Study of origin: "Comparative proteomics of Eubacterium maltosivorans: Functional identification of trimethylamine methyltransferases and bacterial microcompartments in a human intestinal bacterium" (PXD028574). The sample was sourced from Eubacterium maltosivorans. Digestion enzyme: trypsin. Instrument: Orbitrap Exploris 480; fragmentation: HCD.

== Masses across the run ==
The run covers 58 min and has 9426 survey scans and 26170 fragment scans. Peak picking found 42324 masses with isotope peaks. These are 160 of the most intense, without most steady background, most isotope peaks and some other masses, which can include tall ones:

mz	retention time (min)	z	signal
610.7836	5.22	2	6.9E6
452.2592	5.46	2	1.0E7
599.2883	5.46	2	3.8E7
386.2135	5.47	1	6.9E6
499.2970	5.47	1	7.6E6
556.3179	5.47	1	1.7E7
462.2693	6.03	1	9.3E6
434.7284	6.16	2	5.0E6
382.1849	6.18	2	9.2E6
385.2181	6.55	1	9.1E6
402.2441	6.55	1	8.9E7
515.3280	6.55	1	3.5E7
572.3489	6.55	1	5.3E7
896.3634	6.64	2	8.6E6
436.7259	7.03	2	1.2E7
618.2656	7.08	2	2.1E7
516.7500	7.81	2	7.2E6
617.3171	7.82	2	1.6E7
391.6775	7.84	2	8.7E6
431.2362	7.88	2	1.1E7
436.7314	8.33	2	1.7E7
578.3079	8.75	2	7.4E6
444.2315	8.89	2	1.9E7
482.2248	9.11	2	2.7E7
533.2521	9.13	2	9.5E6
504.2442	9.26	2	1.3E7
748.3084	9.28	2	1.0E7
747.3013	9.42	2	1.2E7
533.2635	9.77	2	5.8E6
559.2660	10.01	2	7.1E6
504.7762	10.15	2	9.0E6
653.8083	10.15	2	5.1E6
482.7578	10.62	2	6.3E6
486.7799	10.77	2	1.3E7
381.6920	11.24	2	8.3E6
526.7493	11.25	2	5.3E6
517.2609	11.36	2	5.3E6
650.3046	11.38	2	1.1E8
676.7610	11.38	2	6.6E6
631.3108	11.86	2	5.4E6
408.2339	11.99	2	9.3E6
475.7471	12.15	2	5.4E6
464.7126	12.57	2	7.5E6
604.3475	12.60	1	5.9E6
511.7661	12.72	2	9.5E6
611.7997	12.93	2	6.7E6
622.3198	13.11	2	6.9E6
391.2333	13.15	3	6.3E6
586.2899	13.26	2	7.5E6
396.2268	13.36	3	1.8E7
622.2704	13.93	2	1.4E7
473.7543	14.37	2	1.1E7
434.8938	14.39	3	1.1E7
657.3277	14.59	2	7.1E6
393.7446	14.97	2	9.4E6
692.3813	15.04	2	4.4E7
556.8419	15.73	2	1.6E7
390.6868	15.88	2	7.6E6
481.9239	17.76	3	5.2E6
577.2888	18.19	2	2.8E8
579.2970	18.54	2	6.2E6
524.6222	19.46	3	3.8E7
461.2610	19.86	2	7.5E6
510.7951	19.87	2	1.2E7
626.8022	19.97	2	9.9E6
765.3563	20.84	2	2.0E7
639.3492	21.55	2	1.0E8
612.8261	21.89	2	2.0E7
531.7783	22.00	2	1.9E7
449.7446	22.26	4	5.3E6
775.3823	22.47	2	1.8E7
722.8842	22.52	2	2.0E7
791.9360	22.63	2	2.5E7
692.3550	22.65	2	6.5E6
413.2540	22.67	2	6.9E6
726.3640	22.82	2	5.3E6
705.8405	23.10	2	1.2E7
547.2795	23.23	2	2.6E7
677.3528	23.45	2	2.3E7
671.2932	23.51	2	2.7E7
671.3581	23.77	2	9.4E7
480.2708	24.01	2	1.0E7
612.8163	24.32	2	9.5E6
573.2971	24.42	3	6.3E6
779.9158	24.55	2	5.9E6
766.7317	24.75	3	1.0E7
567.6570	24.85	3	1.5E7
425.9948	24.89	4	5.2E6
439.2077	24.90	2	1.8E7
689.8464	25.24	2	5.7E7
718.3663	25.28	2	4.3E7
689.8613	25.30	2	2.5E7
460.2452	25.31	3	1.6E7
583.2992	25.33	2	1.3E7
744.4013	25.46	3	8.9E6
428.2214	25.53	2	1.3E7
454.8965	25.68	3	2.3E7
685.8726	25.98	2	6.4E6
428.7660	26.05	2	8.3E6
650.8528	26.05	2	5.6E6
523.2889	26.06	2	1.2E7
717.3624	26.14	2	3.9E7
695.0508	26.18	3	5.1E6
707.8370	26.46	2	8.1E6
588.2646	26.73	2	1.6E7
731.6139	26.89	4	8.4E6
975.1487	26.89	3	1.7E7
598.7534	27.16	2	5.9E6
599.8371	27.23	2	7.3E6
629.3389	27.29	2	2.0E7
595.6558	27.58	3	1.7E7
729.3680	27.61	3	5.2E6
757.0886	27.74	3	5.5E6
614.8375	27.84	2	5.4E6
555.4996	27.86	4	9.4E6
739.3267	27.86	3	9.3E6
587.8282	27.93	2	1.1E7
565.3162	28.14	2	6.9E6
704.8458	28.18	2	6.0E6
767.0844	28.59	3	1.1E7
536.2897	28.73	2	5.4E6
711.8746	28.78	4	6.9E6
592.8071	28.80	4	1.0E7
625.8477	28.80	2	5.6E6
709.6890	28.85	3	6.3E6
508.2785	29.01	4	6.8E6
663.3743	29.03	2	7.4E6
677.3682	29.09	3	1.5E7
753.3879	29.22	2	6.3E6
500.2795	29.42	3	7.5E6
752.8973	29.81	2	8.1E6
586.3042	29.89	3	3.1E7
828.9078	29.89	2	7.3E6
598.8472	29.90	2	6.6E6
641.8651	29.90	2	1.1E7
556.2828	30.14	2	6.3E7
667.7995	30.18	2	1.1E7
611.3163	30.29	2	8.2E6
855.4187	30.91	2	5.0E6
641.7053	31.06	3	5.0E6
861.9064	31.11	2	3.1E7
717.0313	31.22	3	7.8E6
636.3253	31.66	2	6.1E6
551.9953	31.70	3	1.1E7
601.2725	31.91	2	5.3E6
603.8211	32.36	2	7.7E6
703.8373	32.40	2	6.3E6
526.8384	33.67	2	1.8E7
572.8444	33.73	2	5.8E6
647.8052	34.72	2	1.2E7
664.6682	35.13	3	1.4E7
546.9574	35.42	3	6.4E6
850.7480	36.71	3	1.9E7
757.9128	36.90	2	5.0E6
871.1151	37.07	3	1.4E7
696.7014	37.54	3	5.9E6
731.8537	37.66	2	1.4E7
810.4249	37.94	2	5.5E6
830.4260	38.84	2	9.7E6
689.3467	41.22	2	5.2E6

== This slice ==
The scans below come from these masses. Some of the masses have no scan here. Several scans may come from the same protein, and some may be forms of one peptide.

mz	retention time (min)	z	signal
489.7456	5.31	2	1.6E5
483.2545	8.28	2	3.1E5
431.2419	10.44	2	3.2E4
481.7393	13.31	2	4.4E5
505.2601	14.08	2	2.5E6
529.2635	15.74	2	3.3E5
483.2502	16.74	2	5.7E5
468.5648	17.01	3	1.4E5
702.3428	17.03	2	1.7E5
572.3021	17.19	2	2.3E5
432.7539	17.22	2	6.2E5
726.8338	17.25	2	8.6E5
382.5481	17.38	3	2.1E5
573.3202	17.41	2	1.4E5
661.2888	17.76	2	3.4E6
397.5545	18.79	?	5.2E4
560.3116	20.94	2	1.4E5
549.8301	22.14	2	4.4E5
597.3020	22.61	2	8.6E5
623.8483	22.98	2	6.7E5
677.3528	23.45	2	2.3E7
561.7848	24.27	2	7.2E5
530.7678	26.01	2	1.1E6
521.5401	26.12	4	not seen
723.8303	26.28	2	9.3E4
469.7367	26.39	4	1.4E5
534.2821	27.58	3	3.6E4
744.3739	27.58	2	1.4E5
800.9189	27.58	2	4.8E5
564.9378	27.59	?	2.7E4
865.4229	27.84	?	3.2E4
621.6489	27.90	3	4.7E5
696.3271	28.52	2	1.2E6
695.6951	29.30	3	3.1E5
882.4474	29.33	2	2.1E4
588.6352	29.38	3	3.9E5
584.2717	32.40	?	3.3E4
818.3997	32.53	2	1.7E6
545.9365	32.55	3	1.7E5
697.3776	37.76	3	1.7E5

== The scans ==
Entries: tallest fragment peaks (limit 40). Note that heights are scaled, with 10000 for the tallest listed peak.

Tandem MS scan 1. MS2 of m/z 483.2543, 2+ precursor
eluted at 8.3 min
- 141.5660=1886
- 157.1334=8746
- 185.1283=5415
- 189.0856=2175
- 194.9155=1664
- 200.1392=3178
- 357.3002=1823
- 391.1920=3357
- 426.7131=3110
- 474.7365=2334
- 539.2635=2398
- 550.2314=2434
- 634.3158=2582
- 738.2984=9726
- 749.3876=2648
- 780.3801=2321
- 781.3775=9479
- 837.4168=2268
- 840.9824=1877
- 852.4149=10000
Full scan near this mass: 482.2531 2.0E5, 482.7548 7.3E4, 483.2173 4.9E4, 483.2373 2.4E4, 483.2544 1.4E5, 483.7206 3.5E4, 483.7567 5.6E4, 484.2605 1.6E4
Proposed peptide: unidentified

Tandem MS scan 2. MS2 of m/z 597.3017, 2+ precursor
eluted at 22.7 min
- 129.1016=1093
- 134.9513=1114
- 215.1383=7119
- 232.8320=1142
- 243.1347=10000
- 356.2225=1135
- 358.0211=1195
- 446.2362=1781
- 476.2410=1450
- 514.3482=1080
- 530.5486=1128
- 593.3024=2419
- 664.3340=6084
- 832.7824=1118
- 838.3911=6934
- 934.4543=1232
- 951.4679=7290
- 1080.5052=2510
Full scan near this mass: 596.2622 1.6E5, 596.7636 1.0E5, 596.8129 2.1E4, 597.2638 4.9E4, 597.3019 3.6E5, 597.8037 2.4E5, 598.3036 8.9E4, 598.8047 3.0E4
Proposed peptide: IELC[+71.0371]AFNGQK
Estimated confidence: 90%
Source protein: NimC/NimA family protein (CPZ25_004665, A0A2A5TGD0)
Fragment ions:
129.10	y1-H2O
215.14	a2
243.13	b2
356.22	b3
446.24	y4
476.24	y8 2+
593.30	y5
664.33	y6
838.39	y7
934.45	y8-NH3
951.47	y8
1080.51	y9

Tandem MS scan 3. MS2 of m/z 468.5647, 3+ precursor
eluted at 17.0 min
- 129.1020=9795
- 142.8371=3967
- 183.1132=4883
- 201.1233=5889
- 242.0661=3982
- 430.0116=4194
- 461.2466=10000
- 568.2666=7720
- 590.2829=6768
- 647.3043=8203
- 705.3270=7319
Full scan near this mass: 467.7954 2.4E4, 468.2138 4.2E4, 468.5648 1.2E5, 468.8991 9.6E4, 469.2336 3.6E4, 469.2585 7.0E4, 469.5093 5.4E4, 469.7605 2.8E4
Proposed peptide: EVDKNLDEWQK
Estimated confidence: 90%
Source protein: phosphoenolpyruvate--glycerone phosphotransferase (dhaL, A0A4V1GM94)
Fragment ions:
129.10	y1-H2O
201.12	a2
461.25	y3
568.27	b5-H2O
590.28	y4
705.33	y5

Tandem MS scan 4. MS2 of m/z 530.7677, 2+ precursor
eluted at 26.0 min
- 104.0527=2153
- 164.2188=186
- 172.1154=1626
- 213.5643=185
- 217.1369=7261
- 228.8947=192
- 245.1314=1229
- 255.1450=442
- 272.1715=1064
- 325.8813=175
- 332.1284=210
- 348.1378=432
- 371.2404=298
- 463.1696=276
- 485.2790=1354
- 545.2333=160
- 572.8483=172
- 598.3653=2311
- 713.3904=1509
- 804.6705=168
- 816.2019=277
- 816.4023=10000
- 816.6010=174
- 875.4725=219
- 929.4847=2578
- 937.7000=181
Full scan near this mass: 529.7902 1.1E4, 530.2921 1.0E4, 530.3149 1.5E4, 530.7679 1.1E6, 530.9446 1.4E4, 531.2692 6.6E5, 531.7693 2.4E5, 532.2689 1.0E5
Proposed peptide: MLCDINVPR
Estimated confidence: 99%
Source protein: Propanediol dehydratase large subunit PduC (pduC, A0A4P9C890)
Fragment ions:
104.05	imm(M)
217.14	a2
245.13	b2
255.15	y2-NH3
272.17	y2
332.13	LCD internal
348.14	b3
371.24	y3
463.17	b4
485.28	y4
598.37	y5
713.39	y6
816.40	y7
929.48	y8

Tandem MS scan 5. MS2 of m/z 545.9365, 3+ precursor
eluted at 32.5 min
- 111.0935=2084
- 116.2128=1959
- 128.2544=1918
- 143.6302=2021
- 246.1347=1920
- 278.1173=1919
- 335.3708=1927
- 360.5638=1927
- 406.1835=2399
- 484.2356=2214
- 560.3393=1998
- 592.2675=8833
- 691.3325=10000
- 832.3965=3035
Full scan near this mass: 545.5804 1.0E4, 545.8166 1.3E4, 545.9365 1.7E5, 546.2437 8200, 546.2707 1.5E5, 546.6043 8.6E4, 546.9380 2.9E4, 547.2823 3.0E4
Proposed peptide: TGEPVYNAIVWQCR
Estimated confidence: 90%
Source protein: Glycerol kinase (glpK, A0A4P9C9B7)
Fragment ions:
406.18	y3
484.24	b5
592.27	y4
691.33	y5
832.40	b8

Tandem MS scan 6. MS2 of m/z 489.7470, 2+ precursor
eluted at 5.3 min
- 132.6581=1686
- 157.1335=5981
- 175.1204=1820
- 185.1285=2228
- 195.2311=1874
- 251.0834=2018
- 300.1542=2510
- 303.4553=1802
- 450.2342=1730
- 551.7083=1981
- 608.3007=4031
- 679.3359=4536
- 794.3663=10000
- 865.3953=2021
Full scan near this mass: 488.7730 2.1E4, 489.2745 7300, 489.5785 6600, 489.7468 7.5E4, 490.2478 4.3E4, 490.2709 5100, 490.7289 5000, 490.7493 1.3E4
Proposed peptide: ALDAGTTSSR
Estimated confidence: 99%
Source protein: Glycerol kinase (glpK, A0A4P9C9B7)
Fragment ions:
157.13	a2
175.12	y1
185.13	b2
300.15	b3
450.23	y4
608.30	y6
679.34	y7
794.37	y8

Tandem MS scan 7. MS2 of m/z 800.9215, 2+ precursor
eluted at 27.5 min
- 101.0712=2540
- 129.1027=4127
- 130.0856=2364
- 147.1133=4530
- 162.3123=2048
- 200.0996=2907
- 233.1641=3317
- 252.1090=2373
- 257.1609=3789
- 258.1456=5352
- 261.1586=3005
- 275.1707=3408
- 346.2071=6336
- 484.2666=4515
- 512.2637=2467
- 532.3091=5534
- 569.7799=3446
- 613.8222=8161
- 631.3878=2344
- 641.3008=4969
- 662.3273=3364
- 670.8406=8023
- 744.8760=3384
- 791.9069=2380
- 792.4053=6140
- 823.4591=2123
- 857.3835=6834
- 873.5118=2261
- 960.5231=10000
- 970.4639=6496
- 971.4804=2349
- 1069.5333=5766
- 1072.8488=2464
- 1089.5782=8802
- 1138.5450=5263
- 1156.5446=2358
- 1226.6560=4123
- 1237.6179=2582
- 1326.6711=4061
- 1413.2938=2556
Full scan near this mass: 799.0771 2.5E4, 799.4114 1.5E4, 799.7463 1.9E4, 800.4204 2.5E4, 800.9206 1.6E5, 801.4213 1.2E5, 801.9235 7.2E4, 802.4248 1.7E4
Proposed peptide: LFNHESEIVSVAQK
Estimated confidence: 99%
Source protein: Glycerol kinase (glpK, A0A4P9C9B7)
Fragment ions:
101.07	imm(Q)
129.10	y1-H2O
130.09	y1-NH3
147.11	y1
233.16	a2
252.11	NH internal
257.16	y2-H2O
258.15	y2-NH3
261.16	b2
275.17	y2
346.21	y3
484.27	a4
512.26	b4
532.31	y5
569.78	b10-H2O 2+
613.82	y11 2+
631.39	y6
641.30	b5
662.33	y12-NH3 2+
670.84	y12 2+
791.91	parent-H2O 2+
792.41	parent-NH3 2+
857.38	b7
873.51	y8
960.52	y9
970.46	b8
1069.53	b9
1089.58	y10
1138.55	b10-H2O
1156.54	b10
1226.66	y11
1237.62	b11-H2O
1326.67	b12

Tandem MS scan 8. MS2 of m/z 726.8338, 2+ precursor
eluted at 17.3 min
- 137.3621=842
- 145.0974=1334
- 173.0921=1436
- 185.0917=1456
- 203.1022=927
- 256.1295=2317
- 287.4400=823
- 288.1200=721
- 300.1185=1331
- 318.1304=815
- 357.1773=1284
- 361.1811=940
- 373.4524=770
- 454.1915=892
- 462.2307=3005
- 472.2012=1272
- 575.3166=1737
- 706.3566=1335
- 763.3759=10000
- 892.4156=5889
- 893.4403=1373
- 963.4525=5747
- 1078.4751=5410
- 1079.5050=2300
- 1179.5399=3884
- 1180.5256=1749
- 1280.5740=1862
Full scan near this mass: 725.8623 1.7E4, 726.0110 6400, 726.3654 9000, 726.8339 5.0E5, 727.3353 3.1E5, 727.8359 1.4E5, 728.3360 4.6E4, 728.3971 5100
Proposed peptide: ATTTDAEGMITEGR
Estimated confidence: 99%
Source protein: Probable transaldolase (fsa, A0A4P9CE95)
Fragment ions:
145.10	a2
173.09	b2
185.09	TT-H2O internal
203.10	TT internal
256.13	b3-H2O
288.12	TDA internal
300.12	TTD-H2O internal
318.13	TTD internal
357.18	b4-H2O
361.18	y3
462.23	y4
472.20	b5-H2O
575.32	y5
706.36	y6
763.38	y7
892.42	y8
963.45	y9
1078.48	y10
1179.54	y11
1280.57	y12

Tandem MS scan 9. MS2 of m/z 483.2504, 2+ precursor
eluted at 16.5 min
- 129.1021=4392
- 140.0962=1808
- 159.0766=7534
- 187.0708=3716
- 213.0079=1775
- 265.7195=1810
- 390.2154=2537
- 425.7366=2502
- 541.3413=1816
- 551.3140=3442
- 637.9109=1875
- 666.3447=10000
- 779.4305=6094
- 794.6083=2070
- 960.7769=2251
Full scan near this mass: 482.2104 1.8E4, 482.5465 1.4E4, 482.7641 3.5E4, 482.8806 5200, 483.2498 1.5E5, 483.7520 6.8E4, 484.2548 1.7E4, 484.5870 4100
Proposed peptide: DALDEFKK
Estimated confidence: 99%
Source protein: GatB/YqeY domain-containing protein (CPZ25_017450, A0A4P9CDS7)
Fragment ions:
129.10	y1-H2O
159.08	a2
187.07	b2
390.22	y6 2+
425.74	y7 2+
551.31	y4
666.34	y5
779.43	y6

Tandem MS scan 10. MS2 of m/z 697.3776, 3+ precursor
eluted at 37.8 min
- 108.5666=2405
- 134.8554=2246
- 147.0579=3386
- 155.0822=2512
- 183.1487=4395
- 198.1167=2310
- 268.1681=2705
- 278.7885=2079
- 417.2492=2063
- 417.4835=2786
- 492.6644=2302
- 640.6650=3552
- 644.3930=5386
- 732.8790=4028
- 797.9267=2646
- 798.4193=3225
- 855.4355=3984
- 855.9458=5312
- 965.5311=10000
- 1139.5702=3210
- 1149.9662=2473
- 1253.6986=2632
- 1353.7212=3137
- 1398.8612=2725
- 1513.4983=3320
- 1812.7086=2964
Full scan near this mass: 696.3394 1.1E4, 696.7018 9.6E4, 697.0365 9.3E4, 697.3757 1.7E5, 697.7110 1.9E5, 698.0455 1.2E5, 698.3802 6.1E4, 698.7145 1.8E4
Proposed peptide: LGPLDIQTIC[+71.0371]PSHGLIWR
Estimated confidence: 40%
Source protein: FprA family A-type flavoprotein (CPZ25_007960, A0A4P9C991), if the peptide is right
Fragment ions:
268.17	b3
644.39	y5
732.88	y12-NH3 2+
797.93	y13 2+
855.44	y14 2+
965.53	y8
1139.57	y9
1353.72	y11

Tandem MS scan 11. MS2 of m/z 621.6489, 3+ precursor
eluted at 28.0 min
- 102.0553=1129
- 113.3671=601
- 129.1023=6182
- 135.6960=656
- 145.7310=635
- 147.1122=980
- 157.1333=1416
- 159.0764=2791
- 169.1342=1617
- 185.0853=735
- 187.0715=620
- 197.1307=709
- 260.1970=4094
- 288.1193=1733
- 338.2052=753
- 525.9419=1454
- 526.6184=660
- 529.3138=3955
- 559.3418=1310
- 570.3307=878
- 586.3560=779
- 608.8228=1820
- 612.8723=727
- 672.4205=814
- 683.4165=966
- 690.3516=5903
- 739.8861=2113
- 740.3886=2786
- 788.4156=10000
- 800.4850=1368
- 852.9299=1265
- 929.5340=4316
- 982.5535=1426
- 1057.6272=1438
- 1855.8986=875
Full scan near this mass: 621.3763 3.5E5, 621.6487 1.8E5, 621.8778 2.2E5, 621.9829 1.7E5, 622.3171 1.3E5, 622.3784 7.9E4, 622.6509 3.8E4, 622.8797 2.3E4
Proposed peptide: TGEPVYNAIVWQC[+71.0371]RR
Estimated confidence: 35%
Source protein: Glycerol kinase (glpK, A0A4P9C9B7), if the peptide is right
Fragment ions:
102.06	imm(E)
159.08	b2
288.12	b3
525.94	y12 3+
608.82	y9 2+
690.35	y10 2+
739.89	y11 2+
740.39	y11 2+ iso1
788.42	y12 2+
852.93	y13 2+

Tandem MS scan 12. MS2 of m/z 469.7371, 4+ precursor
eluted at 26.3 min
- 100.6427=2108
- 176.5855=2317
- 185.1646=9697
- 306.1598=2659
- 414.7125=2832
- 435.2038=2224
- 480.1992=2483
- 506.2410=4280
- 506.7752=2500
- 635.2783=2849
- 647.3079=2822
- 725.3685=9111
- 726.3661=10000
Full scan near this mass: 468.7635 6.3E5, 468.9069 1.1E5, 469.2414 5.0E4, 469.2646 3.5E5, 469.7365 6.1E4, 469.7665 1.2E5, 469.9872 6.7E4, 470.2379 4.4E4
Proposed peptide: KAERDDLIAQTEAEMR
Estimated confidence: 90%
Source protein: GatB/YqeY domain-containing protein (CPZ25_017450, A0A4P9CDS7)
Fragment ions:
306.16	y2
414.71	b7 2+
435.20	y3
506.24	y4
506.78	b9 2+
635.28	y5

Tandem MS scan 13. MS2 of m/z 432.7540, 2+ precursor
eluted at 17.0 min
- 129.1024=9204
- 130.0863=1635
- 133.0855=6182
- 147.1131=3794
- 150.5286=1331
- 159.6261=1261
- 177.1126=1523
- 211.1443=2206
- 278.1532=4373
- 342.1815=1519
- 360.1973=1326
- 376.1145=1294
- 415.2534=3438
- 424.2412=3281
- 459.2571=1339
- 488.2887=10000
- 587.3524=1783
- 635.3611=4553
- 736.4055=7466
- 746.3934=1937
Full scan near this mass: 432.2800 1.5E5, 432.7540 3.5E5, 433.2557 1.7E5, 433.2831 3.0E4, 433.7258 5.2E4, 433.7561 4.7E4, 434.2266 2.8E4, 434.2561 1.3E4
Proposed peptide: KTFPIMK
Estimated confidence: 99%
Source protein: FprA family A-type flavoprotein (CPZ25_007960, A0A4P9C991)
Fragment ions:
129.10	y1-H2O
130.09	y1-NH3
147.11	y1
211.14	PI internal
278.15	y2
342.18	PIM internal
360.20	b3-NH3
424.24	parent-NH3 2+
459.26	TFPI internal
488.29	y4
587.35	b5
635.36	y5
736.41	y6

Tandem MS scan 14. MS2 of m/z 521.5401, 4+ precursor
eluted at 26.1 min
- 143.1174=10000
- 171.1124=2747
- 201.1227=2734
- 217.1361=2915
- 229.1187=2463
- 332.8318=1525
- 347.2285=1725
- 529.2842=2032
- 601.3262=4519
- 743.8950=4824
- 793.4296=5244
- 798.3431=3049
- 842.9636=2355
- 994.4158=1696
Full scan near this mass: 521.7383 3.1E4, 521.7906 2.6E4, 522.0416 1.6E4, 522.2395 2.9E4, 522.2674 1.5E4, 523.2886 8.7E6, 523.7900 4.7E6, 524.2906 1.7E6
Proposed peptide: AVEVVVDELKANSKPVETR
Estimated confidence: 90%
Source protein: Chaperonin GroEL (groL, A0A4P9CBZ7)
Fragment ions:
143.12	a2
171.11	b2
201.12	VE-CO internal
229.12	VE internal
529.28	y14 3+
601.33	y5
743.90	y13 2+
793.43	y14 2+
842.96	y15 2+

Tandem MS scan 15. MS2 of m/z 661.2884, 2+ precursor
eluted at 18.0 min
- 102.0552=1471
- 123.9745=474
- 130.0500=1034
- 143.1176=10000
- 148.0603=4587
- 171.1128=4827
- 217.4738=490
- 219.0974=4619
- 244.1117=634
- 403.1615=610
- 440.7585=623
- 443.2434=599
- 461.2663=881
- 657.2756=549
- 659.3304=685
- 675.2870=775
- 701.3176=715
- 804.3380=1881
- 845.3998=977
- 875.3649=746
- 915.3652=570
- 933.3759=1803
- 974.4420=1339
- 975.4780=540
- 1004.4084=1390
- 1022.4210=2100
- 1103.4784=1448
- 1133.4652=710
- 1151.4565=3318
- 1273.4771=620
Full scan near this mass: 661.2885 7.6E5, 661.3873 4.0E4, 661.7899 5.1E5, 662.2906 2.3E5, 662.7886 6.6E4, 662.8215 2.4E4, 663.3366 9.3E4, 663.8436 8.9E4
Proposed peptide: AVECAKGWEEAE
Estimated confidence: 99%
Source protein: Glycerol kinase (glpK, A0A4P9C9B7)
Fragment ions:
102.06	imm(E)
130.05	y1-H2O
143.12	a2
148.06	y1
171.11	b2
219.10	y2
403.16	b4
443.24	AKGW internal
659.33	b7
845.40	b8
974.44	b9
1004.41	y9-H2O
1022.42	y9
1103.48	b10
1133.47	y10-H2O
1151.46	y10

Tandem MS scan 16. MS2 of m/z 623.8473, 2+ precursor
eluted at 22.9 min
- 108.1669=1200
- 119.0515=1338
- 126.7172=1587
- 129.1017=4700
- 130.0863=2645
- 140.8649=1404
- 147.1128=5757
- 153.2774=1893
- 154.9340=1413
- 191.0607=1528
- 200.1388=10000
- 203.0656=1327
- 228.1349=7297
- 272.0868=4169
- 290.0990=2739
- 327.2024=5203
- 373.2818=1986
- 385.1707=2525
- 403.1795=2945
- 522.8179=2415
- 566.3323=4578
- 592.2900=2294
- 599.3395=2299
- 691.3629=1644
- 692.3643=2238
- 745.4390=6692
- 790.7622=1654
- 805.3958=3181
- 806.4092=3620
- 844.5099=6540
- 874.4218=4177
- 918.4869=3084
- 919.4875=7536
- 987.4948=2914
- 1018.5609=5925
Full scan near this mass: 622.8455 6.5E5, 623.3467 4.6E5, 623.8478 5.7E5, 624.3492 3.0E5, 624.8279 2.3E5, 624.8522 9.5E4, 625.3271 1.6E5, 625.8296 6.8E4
Proposed peptide: DSSLVKEDLLK
Estimated confidence: 99%
Source protein: PTS glucose transporter subunit IIA (CPZ25_020425, A0A4P9CF28)
Fragment ions:
129.10	y1-H2O
130.09	y1-NH3
147.11	y1
203.07	b2
272.09	b3-H2O
290.10	b3
373.28	y3
385.17	b4-H2O
403.18	b4
522.82	y9 2+
566.33	y10 2+
599.34	y5-H2O
745.44	y6
844.51	y7
874.42	b8
987.49	b9
Likely interfering peptide: NLVLNVGDSSVK [z=2] - b2 228.13, b3 327.20, y6 592.29, y7 691.36, y9 918.49

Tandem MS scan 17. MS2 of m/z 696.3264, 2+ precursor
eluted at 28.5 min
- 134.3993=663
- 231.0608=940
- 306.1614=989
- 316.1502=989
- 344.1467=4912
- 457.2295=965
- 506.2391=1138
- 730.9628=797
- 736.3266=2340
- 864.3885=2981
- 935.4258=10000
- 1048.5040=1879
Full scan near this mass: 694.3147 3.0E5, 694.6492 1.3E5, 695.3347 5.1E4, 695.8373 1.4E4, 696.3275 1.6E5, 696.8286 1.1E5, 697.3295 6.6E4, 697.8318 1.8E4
Proposed peptide: DDLIAQTEAEMR
Estimated confidence: 99%
Source protein: GatB/YqeY domain-containing protein (CPZ25_017450, A0A4P9CDS7)
Fragment ions:
231.06	b2
306.16	y2
316.15	a3
344.15	b3
457.23	b4
506.24	y4
736.33	y6
864.39	y7
935.43	y8
1048.50	y9

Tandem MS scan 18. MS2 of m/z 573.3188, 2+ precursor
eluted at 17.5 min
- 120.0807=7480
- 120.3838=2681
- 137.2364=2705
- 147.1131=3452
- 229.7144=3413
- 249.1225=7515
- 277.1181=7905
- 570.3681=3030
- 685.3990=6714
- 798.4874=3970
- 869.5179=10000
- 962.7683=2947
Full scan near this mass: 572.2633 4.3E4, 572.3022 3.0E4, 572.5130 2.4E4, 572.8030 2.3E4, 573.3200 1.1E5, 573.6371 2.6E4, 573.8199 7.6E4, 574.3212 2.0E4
Proposed peptide: FEALDARPVK
Estimated confidence: 99%
Source protein: Propanediol dehydratase large subunit PduC (pduC, A0A4P9C890)
Fragment ions:
120.08	imm(F)
147.11	y1
249.12	a2
277.12	b2
570.37	y5
685.40	y6
798.49	y7
869.52	y8

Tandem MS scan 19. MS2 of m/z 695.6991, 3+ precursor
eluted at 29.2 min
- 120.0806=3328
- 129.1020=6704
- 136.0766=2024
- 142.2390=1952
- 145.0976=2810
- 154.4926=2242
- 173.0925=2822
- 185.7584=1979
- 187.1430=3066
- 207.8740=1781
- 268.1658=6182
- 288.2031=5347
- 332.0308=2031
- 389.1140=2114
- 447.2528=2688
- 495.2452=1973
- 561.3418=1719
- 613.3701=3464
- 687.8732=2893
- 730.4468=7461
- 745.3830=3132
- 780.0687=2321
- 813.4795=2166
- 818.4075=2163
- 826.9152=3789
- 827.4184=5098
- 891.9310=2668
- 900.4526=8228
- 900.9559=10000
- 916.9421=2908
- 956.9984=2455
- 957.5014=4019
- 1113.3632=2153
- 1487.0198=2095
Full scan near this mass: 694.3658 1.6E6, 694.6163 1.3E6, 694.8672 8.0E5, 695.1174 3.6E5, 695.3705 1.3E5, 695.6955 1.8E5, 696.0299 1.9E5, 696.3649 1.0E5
Proposed peptide: none found

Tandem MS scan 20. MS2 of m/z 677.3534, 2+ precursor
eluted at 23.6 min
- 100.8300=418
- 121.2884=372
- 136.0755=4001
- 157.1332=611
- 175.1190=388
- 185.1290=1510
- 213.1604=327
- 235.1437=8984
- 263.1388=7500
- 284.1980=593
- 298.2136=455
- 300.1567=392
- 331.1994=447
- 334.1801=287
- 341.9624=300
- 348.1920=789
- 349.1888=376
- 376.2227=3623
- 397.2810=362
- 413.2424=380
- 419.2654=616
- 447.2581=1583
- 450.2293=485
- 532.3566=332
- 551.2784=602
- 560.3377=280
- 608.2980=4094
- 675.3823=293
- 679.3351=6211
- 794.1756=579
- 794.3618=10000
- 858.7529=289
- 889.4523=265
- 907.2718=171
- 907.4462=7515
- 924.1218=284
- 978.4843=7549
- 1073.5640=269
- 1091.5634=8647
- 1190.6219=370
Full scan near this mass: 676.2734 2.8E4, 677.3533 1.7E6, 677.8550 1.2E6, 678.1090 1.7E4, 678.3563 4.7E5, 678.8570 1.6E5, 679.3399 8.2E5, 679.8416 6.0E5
Relative to scan 6, the neutral mass is about 375.21 Da heavier. Shared peaks include that scan's y1, y4, y6, y7 and y8. Shifted by that mass: that scan's b2 to 560.34 (b5 here).
Proposed peptide: YVLALDAGTTSSR
Estimated confidence: 99%
Source protein: Glycerol kinase (glpK, A0A4P9C9B7)
Fragment ions:
136.08	imm(Y)
157.13	LA-CO internal
175.12	y1
185.13	LA internal
213.16	VL internal
235.14	a2
263.14	b2
284.20	VLA internal
298.21	LAL internal
300.16	ALD internal
376.22	b3
397.28	VLAL internal
419.27	a4
447.26	b4
450.23	y4
551.28	y5
560.34	b5
608.30	y6
679.34	y7
794.36	y8
907.45	y9
978.48	y10
1073.56	y11-H2O
1091.56	y11
1190.62	y12

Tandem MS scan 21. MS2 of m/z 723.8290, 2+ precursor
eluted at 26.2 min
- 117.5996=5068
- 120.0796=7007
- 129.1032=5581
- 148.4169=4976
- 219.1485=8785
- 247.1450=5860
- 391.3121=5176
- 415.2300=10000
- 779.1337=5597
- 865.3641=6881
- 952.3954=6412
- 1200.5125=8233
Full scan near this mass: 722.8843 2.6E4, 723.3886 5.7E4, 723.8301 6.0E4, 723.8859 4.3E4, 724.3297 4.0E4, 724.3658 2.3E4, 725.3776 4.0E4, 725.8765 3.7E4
Proposed peptide: VFTFSEGDEPYR
Estimated confidence: 90%
Source protein: RNA-binding protein KhpB (khpB, A0A4P9C9I8)
Fragment ions:
120.08	imm(F)
219.15	a2
247.15	b2
865.36	y7
952.40	y8
1200.51	y10

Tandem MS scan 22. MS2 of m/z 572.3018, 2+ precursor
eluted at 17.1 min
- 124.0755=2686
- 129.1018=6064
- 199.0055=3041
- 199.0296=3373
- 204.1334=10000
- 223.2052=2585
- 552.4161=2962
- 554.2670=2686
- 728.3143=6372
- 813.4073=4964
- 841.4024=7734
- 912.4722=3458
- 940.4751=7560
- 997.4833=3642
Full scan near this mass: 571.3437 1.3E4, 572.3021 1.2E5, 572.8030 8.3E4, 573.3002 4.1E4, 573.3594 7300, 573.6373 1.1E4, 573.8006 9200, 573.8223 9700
Proposed peptide: RYYAC[+71.0371]IVGK
Estimated confidence: 70%
Source protein: FprA family A-type flavoprotein (CPZ25_007960, A0A4P9C991), if the peptide is right
Fragment ions:
129.10	y1-H2O
204.13	y2
554.27	b4
728.31	b5
813.41	a6
841.40	b6
912.47	a7
940.48	b7
997.48	b8

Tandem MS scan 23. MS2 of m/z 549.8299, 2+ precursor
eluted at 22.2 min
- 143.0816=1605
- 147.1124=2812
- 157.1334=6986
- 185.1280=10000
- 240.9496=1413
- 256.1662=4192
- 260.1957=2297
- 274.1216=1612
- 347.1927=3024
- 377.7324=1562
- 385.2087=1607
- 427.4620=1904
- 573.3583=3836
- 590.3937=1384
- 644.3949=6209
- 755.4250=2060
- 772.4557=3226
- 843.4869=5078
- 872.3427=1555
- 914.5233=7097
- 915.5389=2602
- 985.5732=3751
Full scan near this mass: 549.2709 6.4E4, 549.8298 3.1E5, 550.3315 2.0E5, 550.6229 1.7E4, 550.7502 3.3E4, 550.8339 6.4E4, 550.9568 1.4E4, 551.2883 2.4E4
Proposed peptide: LAAAQAALEIK
Estimated confidence: 99%
Source protein: Pyruvate, phosphate dikinase (CPZ25_001755, A0A4V1GLK3)
Fragment ions:
143.08	AA internal
147.11	y1
157.13	a2
185.13	b2
256.17	b3
260.20	y2
385.21	AALE internal
573.36	y5
644.39	y6
755.43	y7-NH3
772.46	y7
843.49	y8
914.52	y9
985.57	y10

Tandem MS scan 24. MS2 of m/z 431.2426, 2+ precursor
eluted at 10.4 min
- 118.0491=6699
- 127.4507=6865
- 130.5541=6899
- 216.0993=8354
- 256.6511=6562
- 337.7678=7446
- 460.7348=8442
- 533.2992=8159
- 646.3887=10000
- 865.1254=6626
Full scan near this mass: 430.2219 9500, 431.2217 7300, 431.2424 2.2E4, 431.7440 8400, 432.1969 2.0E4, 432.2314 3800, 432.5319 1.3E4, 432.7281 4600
Proposed peptide: SQLGLTSR
Estimated confidence: 90%
Source protein: Penicillin-binding protein 1A (CPZ25_019025, A0A4P9CC83)
Fragment ions:
216.10	b2
533.30	y5
646.39	y6

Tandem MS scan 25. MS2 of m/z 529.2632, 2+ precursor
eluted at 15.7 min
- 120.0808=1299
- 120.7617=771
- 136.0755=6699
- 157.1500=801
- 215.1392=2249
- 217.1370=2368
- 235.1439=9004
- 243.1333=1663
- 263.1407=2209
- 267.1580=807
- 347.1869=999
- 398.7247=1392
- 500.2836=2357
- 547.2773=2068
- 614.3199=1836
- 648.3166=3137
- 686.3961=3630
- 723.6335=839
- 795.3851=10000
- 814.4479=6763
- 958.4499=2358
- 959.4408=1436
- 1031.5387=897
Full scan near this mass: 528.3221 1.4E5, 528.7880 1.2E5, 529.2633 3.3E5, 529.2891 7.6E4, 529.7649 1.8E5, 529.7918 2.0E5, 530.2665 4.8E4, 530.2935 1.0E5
Proposed peptide: VYFTAEEAK
Estimated confidence: 99%
Source protein: Pyruvate, phosphate dikinase (CPZ25_001755, A0A4V1GLK3)
Fragment ions:
120.08	imm(F)
136.08	imm(Y)
235.14	a2
263.14	b2
347.19	y3
547.28	y5
648.32	y6
795.39	y7
958.45	y8

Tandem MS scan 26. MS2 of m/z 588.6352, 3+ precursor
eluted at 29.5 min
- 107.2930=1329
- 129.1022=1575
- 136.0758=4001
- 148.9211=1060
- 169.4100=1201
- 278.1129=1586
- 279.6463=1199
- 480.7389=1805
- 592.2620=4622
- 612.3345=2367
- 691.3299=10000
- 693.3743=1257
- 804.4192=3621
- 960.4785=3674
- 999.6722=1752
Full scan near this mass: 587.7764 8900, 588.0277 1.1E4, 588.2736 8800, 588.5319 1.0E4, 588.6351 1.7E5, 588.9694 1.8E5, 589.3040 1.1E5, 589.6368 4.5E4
Compared with scan 5, this peptide measures about 128.10 Da heavier. Recurring here: that scan's y4 and y5. Moved by the same mass: that scan's b5 to 612.33 (b6 here), b8 to 960.48 (b9 here).
Proposed peptide: KTGEPVYNAIVWQCR
Estimated confidence: 90%
Source protein: Glycerol kinase (glpK, A0A4P9C9B7)
Fragment ions:
136.08	imm(Y)
278.11	YN internal
480.74	b9 2+
592.26	y4
612.33	b6
691.33	y5
804.42	y6
960.48	b9

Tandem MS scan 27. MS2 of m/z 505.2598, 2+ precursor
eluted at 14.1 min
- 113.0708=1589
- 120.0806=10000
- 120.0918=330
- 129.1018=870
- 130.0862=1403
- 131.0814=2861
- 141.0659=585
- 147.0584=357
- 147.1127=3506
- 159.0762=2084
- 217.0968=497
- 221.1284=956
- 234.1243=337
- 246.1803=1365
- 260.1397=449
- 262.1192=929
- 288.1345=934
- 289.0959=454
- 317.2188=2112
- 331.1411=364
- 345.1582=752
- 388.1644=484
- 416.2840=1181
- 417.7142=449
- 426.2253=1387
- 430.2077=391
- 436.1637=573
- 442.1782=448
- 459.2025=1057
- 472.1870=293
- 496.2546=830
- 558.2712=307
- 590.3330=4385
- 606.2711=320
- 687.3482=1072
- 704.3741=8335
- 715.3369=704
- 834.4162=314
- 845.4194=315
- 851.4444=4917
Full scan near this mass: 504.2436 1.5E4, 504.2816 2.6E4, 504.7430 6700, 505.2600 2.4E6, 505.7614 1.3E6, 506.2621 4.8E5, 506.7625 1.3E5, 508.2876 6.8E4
Proposed peptide: GTFNC[+71.0371]VAVK
Estimated confidence: 90%
Source protein: Chaperonin GroEL (groL, A0A4P9CBZ7)
Fragment ions:
120.08	imm(F)
129.10	y1-H2O
130.09	y1-NH3
131.08	a2
141.07	b2-H2O
147.11	y1
159.08	b2
234.12	FN-CO internal
246.18	y2
262.12	FN internal
288.13	b3-H2O
289.10	NC[+71.0371] internal
317.22	y3
345.16	C[+71.0371]VA internal
388.16	NC[+71.0371]V internal
416.28	y4
417.71	y7-NH3 2+
426.23	y7 2+
436.16	FNC[+71.0371] internal
459.20	NC[+71.0371]VA internal
496.25	parent-H2O 2+
590.33	y5
687.35	y6-NH3
704.37	y6
834.42	y7-NH3
851.44	y7

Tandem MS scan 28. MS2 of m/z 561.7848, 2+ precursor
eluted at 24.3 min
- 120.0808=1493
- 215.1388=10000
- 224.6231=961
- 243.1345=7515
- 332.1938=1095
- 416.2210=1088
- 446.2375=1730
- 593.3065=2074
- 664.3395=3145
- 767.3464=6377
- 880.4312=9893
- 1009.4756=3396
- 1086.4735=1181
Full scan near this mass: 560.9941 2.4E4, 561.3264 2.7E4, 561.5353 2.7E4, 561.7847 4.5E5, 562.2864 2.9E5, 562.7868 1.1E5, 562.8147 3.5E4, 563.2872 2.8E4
Against scan 2, the neutral mass is about 71.03 Da lighter. Recurring here: scan 2's b2, y4, y5 and y6. Shifted by that mass: scan 2's y7 to 767.35, y8 to 880.43, y9 to 1009.48.
Proposed peptide: IELCAFNGQK
Estimated confidence: 99%
Source protein: NimC/NimA family protein (CPZ25_004665, A0A2A5TGD0)
Fragment ions:
120.08	imm(F)
215.14	a2
243.13	b2
332.19	y3
446.24	y4
593.31	y5
664.34	y6
767.35	y7
880.43	y8
1009.48	y9

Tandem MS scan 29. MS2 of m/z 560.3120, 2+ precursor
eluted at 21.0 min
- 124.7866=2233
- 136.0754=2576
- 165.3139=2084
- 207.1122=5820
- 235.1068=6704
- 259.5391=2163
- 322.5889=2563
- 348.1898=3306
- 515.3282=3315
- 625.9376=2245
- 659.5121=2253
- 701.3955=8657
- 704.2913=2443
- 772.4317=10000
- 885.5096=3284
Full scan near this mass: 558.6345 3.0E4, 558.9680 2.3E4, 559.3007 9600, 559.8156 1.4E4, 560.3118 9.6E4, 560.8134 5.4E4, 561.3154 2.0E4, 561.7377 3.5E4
Proposed peptide: AYLAGEGIAVR
Estimated confidence: 90%
Source protein: Imidazole glycerol phosphate synthase subunit HisF (hisF, A0A4P9C999)
Fragment ions:
136.08	imm(Y)
207.11	a2
235.11	b2
348.19	b3
515.33	y5
701.40	y7
772.43	y8
885.51	y9

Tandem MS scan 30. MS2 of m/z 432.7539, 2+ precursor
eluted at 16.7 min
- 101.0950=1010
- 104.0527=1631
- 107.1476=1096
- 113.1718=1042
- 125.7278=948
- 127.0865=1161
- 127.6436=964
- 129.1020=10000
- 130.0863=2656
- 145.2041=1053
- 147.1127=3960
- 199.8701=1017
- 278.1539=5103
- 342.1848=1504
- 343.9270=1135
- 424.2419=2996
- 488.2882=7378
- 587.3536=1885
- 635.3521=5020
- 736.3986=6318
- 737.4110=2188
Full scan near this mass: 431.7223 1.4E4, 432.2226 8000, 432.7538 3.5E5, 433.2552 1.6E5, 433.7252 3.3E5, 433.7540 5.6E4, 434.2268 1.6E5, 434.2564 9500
Same precursor as scan 13 and at about the same time. Recurring here: that scan's b5, y1, y2, y4, y5 and y6.
Proposed peptide: KTFPIMK
Estimated confidence: 99%
Source protein: FprA family A-type flavoprotein (CPZ25_007960, A0A4P9C991)
Fragment ions:
104.05	imm(M)
129.10	y1-H2O
130.09	y1-NH3
147.11	y1
278.15	y2
342.18	PIM internal
424.24	parent-NH3 2+
488.29	y4
587.35	b5
635.35	y5
736.40	y6

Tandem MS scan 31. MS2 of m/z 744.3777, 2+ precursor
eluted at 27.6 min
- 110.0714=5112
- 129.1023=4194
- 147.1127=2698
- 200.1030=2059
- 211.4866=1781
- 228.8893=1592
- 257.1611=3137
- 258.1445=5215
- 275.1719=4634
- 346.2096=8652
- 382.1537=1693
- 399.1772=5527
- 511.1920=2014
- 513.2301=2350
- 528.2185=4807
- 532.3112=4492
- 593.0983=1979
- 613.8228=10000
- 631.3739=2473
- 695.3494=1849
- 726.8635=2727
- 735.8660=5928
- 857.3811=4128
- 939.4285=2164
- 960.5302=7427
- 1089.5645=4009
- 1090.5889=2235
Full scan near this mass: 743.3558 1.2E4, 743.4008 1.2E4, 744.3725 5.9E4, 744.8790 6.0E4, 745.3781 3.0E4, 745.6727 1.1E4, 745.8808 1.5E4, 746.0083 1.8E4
Against scan 7, the neutral mass is about 113.09 Da lighter. The two peak together, so the shorter may have broken off the longer in the ion source. Recurring here: scan 7's y1, y2, y3, y5, y6, y9, y10 and y11 2+. Shifted by that mass: scan 7's b4 to 399.18 (b3 here), b5 to 528.22 (b4 here), b8 to 857.38 (b7 here).
Proposed peptide: FNHESEIVSVAQK
Estimated confidence: 99%
Source protein: Glycerol kinase (glpK, A0A4P9C9B7)
Fragment ions:
110.07	imm(H)
129.10	y1-H2O
147.11	y1
200.10	AQ internal
257.16	y2-H2O
258.14	y2-NH3
275.17	y2
346.21	y3
382.15	b3-NH3
399.18	b3
511.19	b4-NH3
513.23	b9-H2O 2+
528.22	b4
532.31	y5
613.82	y11 2+
631.37	y6
735.87	parent-NH3 2+
857.38	b7
939.43	b8-NH3
960.53	y9
1089.56	y10

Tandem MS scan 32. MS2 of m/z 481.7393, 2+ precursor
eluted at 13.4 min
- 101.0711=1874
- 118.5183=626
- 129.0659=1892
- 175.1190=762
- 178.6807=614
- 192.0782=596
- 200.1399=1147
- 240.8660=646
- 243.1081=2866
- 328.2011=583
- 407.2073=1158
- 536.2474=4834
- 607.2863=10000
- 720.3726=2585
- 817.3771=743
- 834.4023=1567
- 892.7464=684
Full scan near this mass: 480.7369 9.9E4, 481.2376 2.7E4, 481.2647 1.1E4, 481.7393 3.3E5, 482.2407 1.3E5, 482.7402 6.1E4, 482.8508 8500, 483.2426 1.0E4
Proposed peptide: GANLAEMTR
Estimated confidence: 99%
Source protein: Pyruvate, phosphate dikinase (CPZ25_001755, A0A4V1GLK3)
Fragment ions:
101.07	a2
129.07	b2
175.12	y1
243.11	b3
407.21	y3
536.25	y4
607.29	y5
720.37	y6

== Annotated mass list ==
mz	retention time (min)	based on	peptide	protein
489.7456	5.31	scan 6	ALDAGTTSSR	glpK
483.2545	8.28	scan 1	no label	-
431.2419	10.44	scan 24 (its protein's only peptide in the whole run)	SQLGLTSR	Penicillin-binding protein 1A (A0A4P9CC83) (rests on one peptide)
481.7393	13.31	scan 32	GANLAEMTR	Pyruvate, phosphate dikinase (A0A4V1GLK3)
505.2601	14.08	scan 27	GTFNC[+71.0371]VAVK	groL
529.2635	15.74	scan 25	VYFTAEEAK	Pyruvate, phosphate dikinase (A0A4V1GLK3)
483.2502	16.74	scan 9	DALDEFKK	GatB/YqeY domain-containing protein (A0A4P9CDS7)
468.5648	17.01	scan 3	EVDKNLDEWQK	dhaL
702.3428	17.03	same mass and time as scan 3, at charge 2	EVDKNLDEWQK	dhaL
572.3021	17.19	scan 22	RYYAC[+71.0371]IVGK (uncertain)	FprA family A-type flavoprotein (A0A4P9C991), if the peptide is right
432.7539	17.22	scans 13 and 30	KTFPIMK	FprA family A-type flavoprotein (A0A4P9C991)
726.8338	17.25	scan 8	ATTTDAEGMITEGR	fsa
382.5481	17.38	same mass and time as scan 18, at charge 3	FEALDARPVK	pduC
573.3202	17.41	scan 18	FEALDARPVK	pduC
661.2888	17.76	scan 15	AVECAKGWEEAE	glpK
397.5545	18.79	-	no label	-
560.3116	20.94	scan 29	AYLAGEGIAVR	hisF
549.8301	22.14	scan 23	LAAAQAALEIK	Pyruvate, phosphate dikinase (A0A4V1GLK3)
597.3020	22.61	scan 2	IELC[+71.0371]AFNGQK	NimC/NimA family protein (A0A2A5TGD0)
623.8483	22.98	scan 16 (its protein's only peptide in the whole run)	DSSLVKEDLLK	PTS glucose transporter subunit IIA (A0A4P9CF28) (rests on one peptide)
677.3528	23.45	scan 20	YVLALDAGTTSSR	glpK
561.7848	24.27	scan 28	IELCAFNGQK	NimC/NimA family protein (A0A2A5TGD0)
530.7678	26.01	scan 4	MLCDINVPR	pduC
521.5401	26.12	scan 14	AVEVVVDELKANSKPVETR	groL
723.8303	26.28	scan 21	VFTFSEGDEPYR	khpB
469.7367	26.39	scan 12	KAERDDLIAQTEAEMR	GatB/YqeY domain-containing protein (A0A4P9CDS7)
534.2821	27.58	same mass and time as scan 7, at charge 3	LFNHESEIVSVAQK	glpK
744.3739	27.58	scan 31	FNHESEIVSVAQK	glpK
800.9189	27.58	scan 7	LFNHESEIVSVAQK	glpK
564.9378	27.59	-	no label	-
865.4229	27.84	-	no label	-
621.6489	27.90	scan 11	TGEPVYNAIVWQC[+71.0371]RR (only a guess)	glpK, if the peptide is right
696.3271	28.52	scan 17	DDLIAQTEAEMR	GatB/YqeY domain-containing protein (A0A4P9CDS7)
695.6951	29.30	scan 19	no label	-
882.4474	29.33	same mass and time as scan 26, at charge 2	KTGEPVYNAIVWQCR	glpK
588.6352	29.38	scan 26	KTGEPVYNAIVWQCR	glpK
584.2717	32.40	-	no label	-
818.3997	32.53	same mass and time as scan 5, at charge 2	TGEPVYNAIVWQCR	glpK
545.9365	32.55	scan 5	TGEPVYNAIVWQCR	glpK
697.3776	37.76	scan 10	LGPLDIQTIC[+71.0371]PSHGLIWR (only a guess)	FprA family A-type flavoprotein (A0A4P9C991), if the peptide is right

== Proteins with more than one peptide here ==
- Scans 4 and 18: 2 peptides of Propanediol dehydratase large subunit PduC (pduC, A0A4P9C890). These scans cover residues 6-15 and 90-98 of its 552 residues.
- Scans 5, 6, 7, 15, 20, 26 and 31: 7 peptides of Glycerol kinase (glpK, A0A4P9C9B7). These scans cover residues 5-17, 20-33, 92-106 and 487-498 of its 498 residues. Scan 11 may belong here too.
- Scans 9, 12 and 17: 3 peptides of GatB/YqeY domain-containing protein (CPZ25_017450, A0A4P9CDS7). These scans cover residues 62-84 of its 147 residues.
- Scans 14 and 27: 2 peptides of Chaperonin GroEL (groL, A0A4P9CBZ7). These scans cover residues 122-140 and 267-275 of its 542 residues.
- Scans 23, 25 and 32: 3 peptides of Pyruvate, phosphate dikinase (CPZ25_001755, A0A4V1GLK3). These scans cover residues 24-32, 406-414 and 863-873 of its 875 residues.